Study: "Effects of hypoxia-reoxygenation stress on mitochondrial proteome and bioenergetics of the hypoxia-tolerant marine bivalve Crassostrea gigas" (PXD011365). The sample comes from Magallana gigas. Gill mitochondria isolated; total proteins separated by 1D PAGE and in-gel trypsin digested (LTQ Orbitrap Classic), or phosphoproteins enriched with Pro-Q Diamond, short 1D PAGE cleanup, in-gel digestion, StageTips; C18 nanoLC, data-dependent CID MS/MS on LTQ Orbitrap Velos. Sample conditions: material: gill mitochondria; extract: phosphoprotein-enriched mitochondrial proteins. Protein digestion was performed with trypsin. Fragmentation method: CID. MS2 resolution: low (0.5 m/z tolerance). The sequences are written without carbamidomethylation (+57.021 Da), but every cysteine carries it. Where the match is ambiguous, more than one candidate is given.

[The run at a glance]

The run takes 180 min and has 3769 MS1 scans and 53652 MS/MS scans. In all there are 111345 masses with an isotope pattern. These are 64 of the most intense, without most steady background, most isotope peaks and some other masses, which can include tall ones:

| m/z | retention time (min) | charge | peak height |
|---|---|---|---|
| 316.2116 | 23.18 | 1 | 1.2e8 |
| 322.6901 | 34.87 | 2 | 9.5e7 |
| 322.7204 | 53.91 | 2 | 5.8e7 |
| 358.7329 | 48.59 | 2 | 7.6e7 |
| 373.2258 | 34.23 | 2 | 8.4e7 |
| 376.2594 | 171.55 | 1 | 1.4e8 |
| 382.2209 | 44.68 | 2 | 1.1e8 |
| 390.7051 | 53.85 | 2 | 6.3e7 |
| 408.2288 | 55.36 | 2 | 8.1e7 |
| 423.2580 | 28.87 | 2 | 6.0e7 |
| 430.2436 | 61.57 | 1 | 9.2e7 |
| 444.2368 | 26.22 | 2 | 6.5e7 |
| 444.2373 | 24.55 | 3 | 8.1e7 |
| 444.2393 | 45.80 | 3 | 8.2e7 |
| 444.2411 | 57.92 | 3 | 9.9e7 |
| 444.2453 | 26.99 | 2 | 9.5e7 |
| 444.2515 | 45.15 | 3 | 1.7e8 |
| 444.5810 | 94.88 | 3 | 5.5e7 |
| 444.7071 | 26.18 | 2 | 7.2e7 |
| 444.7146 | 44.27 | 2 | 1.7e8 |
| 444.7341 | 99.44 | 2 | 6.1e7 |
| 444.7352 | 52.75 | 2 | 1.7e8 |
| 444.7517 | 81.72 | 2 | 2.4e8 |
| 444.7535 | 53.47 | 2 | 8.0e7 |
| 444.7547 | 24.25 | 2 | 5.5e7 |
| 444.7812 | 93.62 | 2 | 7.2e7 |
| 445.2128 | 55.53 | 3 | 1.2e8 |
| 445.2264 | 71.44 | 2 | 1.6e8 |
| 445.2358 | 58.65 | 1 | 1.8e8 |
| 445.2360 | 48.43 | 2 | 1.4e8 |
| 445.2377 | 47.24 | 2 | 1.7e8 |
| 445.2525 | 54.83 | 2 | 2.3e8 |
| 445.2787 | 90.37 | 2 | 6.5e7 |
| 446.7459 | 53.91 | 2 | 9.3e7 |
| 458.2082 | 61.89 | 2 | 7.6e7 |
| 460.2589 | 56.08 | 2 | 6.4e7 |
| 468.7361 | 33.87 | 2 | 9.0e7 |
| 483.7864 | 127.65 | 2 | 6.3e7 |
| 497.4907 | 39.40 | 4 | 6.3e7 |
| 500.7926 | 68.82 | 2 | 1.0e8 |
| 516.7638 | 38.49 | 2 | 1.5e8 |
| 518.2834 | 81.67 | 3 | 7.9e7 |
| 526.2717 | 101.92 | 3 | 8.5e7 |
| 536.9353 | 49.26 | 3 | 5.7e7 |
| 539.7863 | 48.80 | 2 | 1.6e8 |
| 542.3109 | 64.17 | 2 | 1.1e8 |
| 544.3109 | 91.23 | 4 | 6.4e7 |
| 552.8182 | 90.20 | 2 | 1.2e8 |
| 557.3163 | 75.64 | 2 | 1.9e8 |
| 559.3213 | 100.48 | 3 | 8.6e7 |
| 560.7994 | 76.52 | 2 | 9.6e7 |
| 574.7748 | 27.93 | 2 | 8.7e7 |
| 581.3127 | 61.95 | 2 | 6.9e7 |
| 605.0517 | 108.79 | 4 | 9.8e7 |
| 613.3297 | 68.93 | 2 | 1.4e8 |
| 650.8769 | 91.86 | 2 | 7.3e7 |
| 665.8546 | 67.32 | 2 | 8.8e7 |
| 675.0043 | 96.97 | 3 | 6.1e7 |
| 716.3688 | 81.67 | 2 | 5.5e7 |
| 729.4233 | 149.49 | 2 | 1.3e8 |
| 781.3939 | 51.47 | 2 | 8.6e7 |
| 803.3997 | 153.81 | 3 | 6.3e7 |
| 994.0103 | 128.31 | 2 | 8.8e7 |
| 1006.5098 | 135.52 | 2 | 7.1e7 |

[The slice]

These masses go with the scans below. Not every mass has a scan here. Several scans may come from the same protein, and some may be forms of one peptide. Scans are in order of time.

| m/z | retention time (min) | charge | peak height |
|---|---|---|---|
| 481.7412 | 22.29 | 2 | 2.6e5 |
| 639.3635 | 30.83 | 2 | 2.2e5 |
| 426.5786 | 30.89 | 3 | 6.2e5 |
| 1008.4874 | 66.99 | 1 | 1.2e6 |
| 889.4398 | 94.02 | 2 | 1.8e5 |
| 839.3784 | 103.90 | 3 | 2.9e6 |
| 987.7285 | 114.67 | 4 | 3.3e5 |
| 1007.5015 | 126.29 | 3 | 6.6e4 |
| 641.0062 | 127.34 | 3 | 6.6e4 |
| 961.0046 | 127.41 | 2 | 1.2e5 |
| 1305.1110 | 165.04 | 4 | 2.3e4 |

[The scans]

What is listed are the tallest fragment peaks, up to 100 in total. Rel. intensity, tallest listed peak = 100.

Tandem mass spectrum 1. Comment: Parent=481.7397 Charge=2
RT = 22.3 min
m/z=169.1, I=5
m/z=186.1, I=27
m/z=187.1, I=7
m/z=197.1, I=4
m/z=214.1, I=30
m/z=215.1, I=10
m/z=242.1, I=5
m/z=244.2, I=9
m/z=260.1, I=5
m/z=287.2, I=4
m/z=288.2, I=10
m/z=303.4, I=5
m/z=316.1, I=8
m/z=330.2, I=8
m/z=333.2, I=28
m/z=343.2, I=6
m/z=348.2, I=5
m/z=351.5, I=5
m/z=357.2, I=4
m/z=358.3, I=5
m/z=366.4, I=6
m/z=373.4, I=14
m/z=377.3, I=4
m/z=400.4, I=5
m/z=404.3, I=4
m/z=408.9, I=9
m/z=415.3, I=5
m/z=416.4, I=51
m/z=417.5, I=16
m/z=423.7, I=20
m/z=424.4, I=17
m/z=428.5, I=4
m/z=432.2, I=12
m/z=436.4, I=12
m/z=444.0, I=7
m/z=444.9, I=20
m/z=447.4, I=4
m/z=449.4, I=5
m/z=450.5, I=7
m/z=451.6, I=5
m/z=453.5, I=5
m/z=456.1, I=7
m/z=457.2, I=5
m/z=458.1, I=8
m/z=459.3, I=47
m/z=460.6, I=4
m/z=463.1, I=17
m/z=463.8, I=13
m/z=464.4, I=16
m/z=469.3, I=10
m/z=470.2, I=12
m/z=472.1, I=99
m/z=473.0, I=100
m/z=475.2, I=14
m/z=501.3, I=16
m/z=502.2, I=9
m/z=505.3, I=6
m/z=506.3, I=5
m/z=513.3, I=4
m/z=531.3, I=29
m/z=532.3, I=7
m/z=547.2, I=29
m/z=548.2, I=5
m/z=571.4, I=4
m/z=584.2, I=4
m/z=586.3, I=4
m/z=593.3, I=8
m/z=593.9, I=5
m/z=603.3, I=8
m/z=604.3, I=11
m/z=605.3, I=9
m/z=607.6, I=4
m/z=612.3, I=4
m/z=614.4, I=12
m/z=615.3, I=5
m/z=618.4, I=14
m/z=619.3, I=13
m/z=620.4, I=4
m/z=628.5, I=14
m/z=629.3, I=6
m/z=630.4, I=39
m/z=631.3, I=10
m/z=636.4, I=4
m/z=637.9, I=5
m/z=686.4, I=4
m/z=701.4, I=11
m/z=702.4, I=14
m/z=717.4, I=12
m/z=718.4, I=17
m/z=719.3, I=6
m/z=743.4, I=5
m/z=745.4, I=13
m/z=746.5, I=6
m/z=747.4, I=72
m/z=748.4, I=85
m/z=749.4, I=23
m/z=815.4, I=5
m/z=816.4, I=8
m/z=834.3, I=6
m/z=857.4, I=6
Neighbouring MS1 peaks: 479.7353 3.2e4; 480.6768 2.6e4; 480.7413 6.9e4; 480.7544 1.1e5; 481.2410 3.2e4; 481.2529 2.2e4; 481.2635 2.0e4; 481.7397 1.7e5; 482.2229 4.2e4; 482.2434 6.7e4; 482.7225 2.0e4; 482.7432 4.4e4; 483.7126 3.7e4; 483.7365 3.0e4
Ion assignments: no assignments
Matches: unknown

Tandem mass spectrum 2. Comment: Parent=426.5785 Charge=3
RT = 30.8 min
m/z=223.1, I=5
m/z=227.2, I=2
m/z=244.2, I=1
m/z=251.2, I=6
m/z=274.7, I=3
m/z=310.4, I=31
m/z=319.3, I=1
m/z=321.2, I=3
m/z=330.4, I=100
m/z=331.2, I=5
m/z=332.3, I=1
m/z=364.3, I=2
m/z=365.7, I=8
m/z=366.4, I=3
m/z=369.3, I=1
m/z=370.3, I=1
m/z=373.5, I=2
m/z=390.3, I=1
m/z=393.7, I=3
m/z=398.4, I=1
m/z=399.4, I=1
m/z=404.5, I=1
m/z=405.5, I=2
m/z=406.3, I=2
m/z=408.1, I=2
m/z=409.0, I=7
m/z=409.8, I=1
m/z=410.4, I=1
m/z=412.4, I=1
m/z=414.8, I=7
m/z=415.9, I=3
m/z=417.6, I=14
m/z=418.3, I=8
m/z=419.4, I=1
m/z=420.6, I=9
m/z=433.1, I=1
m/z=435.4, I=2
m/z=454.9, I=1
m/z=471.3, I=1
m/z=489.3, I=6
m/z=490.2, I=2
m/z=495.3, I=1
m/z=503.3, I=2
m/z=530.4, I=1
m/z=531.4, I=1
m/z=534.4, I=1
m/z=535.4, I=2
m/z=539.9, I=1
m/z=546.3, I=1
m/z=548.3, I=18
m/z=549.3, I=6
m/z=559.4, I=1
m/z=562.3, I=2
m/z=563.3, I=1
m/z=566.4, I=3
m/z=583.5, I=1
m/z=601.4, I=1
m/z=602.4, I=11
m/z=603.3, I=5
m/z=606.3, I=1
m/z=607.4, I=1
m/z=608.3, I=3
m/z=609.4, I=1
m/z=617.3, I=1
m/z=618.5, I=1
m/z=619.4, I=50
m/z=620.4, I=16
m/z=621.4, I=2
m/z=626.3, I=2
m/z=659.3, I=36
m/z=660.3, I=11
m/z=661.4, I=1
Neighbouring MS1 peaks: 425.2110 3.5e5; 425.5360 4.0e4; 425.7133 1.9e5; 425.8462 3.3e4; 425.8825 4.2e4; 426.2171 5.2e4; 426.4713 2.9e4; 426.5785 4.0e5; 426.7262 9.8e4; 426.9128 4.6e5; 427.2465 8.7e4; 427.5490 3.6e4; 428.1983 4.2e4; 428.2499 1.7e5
Ion assignments: 562.3 [y5+] | 659.3 [y6+] | 330.4 [y6++] | 365.7 [y7++] | 548.3 [b5+] | 619.4 [b6+] | 310.4 [b6++] | 566.4 [b11++] | 420.6 [precursor-H2O+++] | 549.3 [b5+ M+1] | 620.4 [b6+ M+1] | 660.3 [y6+ M+1]
Matches:
1. HVVVLAPESQAK (prob. 0.90)
Source protein: Metabotropic glutamate receptor 2 (CGI_10007225, K1QQK5, Magallana gigas)

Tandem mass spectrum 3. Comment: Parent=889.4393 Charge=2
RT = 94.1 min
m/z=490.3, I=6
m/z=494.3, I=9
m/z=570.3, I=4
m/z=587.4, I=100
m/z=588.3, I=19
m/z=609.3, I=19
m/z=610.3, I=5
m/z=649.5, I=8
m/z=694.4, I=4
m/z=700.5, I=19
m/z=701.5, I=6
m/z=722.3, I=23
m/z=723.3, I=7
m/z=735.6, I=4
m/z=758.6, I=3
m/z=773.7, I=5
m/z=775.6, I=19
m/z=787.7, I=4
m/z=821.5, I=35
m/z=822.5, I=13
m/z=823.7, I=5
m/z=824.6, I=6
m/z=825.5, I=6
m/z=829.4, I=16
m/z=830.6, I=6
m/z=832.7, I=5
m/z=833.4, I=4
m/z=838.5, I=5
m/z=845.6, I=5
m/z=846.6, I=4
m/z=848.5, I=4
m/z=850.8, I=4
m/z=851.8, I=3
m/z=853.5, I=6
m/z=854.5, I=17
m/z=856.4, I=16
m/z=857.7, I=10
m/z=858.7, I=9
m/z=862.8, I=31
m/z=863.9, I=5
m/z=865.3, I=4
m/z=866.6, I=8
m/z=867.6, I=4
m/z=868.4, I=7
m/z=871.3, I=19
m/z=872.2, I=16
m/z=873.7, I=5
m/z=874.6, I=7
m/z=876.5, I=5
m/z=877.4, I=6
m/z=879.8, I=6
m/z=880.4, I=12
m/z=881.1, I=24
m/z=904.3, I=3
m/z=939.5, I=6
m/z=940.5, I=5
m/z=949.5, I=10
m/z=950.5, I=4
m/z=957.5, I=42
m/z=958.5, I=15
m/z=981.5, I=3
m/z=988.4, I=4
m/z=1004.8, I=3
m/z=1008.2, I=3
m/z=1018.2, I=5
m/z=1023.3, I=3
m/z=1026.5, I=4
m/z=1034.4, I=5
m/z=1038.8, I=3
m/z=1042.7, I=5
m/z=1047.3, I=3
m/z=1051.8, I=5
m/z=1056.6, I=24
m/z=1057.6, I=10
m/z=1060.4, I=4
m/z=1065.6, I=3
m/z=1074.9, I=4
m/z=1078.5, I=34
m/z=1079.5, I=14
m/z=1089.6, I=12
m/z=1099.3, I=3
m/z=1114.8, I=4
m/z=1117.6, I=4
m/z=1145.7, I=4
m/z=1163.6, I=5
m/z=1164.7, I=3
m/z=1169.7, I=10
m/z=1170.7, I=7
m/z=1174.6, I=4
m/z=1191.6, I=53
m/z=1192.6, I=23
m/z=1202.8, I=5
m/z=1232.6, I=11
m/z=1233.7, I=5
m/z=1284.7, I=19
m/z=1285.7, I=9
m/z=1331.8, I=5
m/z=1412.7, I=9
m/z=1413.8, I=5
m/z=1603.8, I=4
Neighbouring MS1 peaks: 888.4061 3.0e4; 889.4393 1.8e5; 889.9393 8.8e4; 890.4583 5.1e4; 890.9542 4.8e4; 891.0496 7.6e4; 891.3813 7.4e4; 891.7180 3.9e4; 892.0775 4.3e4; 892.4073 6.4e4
Ion assignments: 490.3 [y4+] | 587.4 [y5+] | 700.5 [y6+] | 829.4 [y7+] | 957.5 [y8+] | 1056.6 [y9+] | 1169.7 [y10+] | 1284.7 [y11+] | 1412.7 [y12+] | 775.6 [y13++] | 494.3 [b4+] | 609.3 [b5+] | 722.3 [b6+] | 821.5 [b7+] | 949.5 [b8+] | 1078.5 [b9+] | 1191.6 [b10+] | 1603.8 [b14+] | 570.3 [y5-NH3+] | 939.5 [y8-H2O+] | 1174.6 [b10-NH3+] | 694.4 [a6+] | 1163.6 [a10+] | 880.4 [precursor-H2O++] | 588.3 [y5+ M+1] | 610.3 [b5+ M+1] | 701.5 [y6+ M+1] | 723.3 [b6+ M+1] | 822.5 [b7+ M+1] | 830.6 [y7+ M+1] | 950.5 [b8+ M+1] | 958.5 [y8+ M+1] | 1057.6 [y9+ M+1] | 1079.5 [b9+ M+1] | 1170.7 [y10+ M+1] | 1192.6 [b10+ M+1] | 1285.7 [y11+ M+1] | 1413.8 [y12+ M+1]
Matches:
1. (+42.01)-ADHQDLVQEIPSVER (prob. 0.99)
Source protein: Protein phosphatase 1 regulatory inhibitor subunit 16B (A0A8W8JN53, Magallana gigas)

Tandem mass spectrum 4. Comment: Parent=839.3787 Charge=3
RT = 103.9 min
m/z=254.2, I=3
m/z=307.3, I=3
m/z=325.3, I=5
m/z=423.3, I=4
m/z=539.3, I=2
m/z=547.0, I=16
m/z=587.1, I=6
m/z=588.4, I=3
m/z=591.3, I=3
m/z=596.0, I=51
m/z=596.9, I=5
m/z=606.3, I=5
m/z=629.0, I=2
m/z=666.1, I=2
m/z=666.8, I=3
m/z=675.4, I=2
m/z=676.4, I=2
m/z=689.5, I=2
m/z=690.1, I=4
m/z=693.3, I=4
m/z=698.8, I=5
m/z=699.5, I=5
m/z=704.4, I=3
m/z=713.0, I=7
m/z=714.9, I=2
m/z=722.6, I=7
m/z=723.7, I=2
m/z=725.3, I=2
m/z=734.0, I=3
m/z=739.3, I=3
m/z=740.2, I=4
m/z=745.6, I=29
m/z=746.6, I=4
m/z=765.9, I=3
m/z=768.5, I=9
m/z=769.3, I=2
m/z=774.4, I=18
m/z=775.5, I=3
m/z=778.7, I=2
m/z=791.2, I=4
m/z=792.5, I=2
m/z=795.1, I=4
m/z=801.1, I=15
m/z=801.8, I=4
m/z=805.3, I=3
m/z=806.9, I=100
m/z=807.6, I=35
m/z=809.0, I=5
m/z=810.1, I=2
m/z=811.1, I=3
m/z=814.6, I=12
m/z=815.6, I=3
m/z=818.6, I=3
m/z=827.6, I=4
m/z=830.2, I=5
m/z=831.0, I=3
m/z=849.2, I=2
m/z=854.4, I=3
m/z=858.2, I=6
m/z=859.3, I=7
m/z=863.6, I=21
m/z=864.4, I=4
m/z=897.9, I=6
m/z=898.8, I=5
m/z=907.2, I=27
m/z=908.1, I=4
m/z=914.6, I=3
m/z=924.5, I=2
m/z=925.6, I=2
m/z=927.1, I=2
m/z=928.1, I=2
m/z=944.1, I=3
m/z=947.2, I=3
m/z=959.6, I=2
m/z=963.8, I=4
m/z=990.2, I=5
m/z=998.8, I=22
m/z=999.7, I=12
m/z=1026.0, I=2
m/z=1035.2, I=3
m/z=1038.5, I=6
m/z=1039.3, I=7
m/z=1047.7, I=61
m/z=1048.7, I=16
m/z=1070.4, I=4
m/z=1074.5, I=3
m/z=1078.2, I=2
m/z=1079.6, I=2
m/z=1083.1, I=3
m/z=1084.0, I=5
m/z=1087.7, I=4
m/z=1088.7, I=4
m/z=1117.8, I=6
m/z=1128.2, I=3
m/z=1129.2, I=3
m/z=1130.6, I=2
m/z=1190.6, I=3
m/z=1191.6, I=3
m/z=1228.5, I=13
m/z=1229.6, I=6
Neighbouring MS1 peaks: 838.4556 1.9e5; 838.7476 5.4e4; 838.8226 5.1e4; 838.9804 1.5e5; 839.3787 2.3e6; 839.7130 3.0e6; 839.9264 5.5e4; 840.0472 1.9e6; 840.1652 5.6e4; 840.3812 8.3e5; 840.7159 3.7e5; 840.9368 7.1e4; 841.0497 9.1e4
Ion assignments: no assignments
Matches: no reliable match

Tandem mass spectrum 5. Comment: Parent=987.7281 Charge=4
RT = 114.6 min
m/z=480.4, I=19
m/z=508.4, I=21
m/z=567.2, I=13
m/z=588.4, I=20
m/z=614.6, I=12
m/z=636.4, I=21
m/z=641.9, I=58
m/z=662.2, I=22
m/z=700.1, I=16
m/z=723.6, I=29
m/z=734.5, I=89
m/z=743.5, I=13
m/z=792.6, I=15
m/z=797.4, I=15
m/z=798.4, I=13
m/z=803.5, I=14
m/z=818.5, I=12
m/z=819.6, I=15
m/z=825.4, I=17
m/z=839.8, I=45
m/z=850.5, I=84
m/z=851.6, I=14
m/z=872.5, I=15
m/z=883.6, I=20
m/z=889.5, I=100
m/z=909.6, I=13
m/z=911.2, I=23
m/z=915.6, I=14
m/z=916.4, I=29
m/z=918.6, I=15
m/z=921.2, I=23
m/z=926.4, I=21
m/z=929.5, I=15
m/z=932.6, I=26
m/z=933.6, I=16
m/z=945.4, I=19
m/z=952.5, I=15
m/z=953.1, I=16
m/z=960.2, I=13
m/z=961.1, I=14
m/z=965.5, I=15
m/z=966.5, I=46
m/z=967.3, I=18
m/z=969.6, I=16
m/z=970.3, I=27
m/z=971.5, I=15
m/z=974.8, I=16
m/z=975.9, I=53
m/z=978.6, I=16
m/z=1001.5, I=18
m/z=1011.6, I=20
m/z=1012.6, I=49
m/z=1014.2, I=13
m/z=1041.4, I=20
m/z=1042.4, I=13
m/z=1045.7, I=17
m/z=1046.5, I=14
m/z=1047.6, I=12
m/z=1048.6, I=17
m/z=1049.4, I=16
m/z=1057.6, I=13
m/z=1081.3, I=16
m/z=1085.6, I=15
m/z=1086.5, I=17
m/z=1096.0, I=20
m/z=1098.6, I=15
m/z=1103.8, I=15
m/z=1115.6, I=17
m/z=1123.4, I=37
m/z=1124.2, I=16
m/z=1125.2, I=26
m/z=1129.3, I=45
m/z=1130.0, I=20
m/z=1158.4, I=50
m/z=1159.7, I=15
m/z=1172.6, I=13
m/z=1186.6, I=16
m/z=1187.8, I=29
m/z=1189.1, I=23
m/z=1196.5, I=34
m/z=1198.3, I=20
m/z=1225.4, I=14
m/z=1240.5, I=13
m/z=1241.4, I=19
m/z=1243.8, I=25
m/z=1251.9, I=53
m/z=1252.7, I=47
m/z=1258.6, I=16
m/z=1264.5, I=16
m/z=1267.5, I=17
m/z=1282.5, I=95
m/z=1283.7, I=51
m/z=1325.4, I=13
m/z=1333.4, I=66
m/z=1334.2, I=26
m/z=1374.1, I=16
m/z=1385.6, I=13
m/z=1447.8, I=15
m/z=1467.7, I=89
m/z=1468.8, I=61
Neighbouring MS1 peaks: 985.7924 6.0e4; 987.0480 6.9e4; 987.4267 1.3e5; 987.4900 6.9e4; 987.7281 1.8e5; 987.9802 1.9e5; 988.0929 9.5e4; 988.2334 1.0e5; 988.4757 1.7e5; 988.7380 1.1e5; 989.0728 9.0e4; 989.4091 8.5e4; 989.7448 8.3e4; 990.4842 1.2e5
Ion assignments: 662.2 [y6+] | 825.4 [y7+] | 926.4 [y8+] | 1282.5 [y11+] | 641.9 [y11++] | 850.5 [b16++] | 1014.2 [b19++] | 1123.4 [b21++] | 1187.8 [b22++] | 1251.9 [b23++] | 1333.4 [b24++] | 1196.5 [b32+++] | 588.4 [b11++ or y5-NH3+] | 1283.7 [y11+ M+1]
Matches:
1. AHDLVAAQQLKPVTNLPDDAFEQYPMQTYGEDSVR at M+1 (prob. 0.85)
Source protein: MAGUK p55 subfamily member 5 (CGI_10026838, K1RKA3, Magallana gigas)

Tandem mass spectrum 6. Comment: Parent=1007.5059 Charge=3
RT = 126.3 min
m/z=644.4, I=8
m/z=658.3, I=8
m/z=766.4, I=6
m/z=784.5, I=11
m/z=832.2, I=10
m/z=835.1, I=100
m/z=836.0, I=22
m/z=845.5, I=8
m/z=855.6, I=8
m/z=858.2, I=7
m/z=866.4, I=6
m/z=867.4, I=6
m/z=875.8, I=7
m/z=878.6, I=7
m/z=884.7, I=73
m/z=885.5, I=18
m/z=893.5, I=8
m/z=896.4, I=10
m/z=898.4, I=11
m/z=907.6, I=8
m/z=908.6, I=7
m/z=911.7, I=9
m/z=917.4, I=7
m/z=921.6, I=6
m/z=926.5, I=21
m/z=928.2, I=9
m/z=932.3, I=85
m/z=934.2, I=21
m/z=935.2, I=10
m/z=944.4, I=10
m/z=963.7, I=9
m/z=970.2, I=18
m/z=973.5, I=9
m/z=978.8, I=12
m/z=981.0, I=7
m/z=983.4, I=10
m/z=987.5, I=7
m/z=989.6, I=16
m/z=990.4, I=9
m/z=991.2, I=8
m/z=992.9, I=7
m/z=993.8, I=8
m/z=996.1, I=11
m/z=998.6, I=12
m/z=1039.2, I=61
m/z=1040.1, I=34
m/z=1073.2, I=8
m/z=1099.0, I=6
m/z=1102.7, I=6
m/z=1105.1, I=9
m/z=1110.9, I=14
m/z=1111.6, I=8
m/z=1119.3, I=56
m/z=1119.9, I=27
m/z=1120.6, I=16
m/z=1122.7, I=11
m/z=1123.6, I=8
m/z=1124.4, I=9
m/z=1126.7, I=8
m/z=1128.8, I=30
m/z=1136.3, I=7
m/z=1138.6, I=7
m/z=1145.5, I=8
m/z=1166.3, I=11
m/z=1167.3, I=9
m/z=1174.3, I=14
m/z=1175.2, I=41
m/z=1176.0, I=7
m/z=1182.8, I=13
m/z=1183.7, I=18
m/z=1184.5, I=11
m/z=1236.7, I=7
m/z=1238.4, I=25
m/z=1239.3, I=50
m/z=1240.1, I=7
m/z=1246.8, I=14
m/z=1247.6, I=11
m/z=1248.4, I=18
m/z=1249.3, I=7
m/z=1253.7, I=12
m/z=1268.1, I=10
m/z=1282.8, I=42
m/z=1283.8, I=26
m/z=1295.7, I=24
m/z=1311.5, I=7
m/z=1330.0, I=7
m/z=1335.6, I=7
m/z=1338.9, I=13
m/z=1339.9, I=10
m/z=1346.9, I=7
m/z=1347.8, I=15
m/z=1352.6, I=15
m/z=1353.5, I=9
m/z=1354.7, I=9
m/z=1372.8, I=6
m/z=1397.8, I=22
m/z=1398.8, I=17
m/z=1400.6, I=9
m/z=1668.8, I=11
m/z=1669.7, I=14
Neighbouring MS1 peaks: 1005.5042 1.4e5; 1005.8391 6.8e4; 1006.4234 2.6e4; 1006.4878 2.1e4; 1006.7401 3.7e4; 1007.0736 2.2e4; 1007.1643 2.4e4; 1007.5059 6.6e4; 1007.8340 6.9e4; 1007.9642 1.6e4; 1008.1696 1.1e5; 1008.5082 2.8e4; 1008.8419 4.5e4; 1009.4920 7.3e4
Ion assignments: 658.3 [y6+] | 1124.4 [y10+] | 1668.8 [y14+] | 835.1 [y14++] | 884.7 [y15++] | 934.2 [y16++] | 1039.2 [y18++] | 1119.3 [y19++] | 1247.6 [y21++] | 1282.8 [y22++] | 855.6 [y22+++] | 1397.8 [y24++] | 932.3 [y24+++] | 784.5 [b7+] | 944.4 [b8+] | 1253.7 [b11+] | 1352.6 [b12+] | 1246.8 [b21++] | 1338.9 [b23++] | 766.4 [b7-H2O+] | 1236.7 [b11-NH3+] | 1335.6 [b12-NH3+] | 1353.5 [b12+ M+1]
Matches:
1. LLTEAQQCPIVVPFYHYGMDEALPTK (prob. 0.99)
Source protein: Tafazzin family protein (A0A8W8LWI2, Magallana gigas)

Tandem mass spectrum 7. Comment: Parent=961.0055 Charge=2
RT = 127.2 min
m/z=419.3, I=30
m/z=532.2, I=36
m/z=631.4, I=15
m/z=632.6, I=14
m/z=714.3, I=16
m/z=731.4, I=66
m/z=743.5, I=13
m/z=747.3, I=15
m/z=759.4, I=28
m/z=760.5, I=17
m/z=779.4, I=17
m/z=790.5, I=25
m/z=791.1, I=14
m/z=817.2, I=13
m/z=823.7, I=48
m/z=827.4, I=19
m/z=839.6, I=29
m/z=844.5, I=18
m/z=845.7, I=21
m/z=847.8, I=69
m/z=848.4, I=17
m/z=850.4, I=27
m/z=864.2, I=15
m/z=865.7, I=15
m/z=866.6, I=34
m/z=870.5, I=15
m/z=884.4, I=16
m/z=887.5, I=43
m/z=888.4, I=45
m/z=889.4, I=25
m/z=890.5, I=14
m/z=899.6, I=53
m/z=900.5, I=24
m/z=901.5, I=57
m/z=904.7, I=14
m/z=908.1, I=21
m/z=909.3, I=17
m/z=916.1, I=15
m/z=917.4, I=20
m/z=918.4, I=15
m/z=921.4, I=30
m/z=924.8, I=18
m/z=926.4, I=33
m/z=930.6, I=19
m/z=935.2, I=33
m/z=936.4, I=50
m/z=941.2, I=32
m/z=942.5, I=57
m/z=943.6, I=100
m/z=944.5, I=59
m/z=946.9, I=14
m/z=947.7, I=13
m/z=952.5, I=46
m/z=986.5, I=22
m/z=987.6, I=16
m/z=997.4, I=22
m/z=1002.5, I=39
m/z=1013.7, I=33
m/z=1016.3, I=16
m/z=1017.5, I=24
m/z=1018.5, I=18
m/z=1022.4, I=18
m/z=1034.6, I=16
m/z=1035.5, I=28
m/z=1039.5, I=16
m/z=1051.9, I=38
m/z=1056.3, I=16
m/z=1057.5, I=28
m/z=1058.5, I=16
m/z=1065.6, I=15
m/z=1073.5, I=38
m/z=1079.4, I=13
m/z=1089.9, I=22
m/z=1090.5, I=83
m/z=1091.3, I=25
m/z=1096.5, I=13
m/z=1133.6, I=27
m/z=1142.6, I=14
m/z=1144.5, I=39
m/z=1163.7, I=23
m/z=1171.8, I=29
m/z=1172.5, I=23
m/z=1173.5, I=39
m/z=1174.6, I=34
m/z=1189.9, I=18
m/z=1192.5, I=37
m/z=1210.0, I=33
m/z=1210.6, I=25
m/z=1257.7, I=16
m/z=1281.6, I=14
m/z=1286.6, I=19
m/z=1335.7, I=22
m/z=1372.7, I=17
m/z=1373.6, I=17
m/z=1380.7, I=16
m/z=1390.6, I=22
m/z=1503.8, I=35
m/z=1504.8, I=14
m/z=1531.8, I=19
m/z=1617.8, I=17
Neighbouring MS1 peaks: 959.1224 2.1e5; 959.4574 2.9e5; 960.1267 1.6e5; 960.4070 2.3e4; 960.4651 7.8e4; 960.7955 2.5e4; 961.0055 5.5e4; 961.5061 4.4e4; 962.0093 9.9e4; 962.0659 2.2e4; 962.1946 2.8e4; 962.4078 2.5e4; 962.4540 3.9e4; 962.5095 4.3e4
Ion assignments: 419.3 [y4+] | 532.2 [y5+] | 631.4 [y6+] | 759.4 [y7+] | 887.5 [y8+] | 986.5 [y9+] | 1057.5 [y10+] | 1372.7 [y13+] | 847.8 [y16++] | 864.2 [b8+] | 1034.6 [b10+] | 870.5 [y8-NH3+] | 731.4 [b7-H2O+] | 917.4 [b9-H2O+] | 1017.5 [b10-NH3+] | 1144.5 [b11-H2O+] | 760.5 [y7+ M+1] | 918.4 [b9-H2O+ M+1] | 987.6 [y9+ M+1] | 1018.5 [b10-NH3+ M+1] | 1058.5 [y10+ M+1] | 1373.6 [y13+ M+1]
Matches:
1. NLYGTSLDAVQQVINTGK (prob. 0.99)
Source protein: MAGUK p55 subfamily member 5 (CGI_10026838, K1RKA3, Magallana gigas)

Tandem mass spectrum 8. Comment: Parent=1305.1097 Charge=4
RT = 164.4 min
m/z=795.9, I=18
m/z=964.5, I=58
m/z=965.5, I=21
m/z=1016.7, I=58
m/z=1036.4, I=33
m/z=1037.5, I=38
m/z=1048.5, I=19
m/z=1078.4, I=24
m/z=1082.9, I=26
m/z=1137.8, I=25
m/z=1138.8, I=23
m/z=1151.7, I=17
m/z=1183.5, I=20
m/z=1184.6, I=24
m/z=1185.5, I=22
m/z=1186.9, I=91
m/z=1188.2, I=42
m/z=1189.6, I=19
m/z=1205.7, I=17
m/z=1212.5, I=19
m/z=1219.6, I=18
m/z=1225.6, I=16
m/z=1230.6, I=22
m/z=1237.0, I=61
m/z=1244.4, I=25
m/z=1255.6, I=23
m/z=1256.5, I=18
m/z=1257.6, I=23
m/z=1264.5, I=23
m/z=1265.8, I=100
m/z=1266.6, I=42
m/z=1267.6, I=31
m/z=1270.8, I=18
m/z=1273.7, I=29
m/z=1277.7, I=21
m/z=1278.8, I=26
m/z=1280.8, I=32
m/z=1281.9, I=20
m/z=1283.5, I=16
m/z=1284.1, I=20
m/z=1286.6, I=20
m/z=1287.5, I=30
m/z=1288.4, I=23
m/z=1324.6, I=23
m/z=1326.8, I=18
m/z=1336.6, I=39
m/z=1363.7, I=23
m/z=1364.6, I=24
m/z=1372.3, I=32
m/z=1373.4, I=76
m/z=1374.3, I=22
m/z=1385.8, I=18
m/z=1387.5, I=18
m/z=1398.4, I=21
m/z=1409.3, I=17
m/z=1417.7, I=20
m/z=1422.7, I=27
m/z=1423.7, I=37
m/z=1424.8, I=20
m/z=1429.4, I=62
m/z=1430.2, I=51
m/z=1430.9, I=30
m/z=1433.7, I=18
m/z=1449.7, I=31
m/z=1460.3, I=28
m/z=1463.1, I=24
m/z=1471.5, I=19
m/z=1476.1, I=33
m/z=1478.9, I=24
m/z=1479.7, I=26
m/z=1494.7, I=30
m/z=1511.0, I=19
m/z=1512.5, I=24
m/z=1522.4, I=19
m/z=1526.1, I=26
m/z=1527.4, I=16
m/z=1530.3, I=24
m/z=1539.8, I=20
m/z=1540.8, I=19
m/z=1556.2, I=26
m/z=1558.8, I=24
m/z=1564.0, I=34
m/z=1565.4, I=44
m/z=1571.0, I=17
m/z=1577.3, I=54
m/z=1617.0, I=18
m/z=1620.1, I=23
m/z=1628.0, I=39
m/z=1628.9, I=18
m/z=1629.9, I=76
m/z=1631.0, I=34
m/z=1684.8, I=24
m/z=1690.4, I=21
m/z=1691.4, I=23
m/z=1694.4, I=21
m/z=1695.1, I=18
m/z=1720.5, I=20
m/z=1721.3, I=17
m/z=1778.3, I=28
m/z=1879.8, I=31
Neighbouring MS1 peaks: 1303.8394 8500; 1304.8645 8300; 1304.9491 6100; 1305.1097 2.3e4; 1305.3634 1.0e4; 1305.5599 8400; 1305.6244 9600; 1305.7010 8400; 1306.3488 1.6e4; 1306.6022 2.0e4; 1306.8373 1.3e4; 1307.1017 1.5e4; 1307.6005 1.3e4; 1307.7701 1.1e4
Ion assignments: no assignments
Matches: no peptide assigned

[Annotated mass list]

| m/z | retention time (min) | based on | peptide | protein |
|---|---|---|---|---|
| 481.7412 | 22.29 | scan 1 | not assigned | - |
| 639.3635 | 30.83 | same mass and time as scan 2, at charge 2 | HVVVLAPESQAK | Metabotropic glutamate receptor 2 (K1QQK5) |
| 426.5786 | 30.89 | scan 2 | HVVVLAPESQAK | Metabotropic glutamate receptor 2 (K1QQK5) |
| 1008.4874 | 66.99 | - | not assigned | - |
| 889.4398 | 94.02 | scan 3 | (+42.01)-ADHQDLVQEIPSVER | Protein phosphatase 1 regulatory inhibitor subunit 16B (A0A8W8JN53) |
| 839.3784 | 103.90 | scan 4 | not assigned | - |
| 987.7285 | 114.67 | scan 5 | AHDLVAAQQLKPVTNLPDDAFEQYPMQTYGEDSVR at M+1 | MAGUK p55 subfamily member 5 (K1RKA3) |
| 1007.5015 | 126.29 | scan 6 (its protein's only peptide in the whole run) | LLTEAQQCPIVVPFYHYGMDEALPTK | Tafazzin family protein (A0A8W8LWI2) (rests on one peptide) |
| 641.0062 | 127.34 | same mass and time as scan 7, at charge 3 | NLYGTSLDAVQQVINTGK | MAGUK p55 subfamily member 5 (K1RKA3) |
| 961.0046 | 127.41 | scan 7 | NLYGTSLDAVQQVINTGK | MAGUK p55 subfamily member 5 (K1RKA3) |
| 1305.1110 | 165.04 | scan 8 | not assigned | - |

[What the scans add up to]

- Scans 5 and 7: 2 peptides of MAGUK p55 subfamily member 5 (CGI_10026838, K1RKA3, Magallana gigas). These scans cover residues 639-673 and 968-985 of its 1092 residues.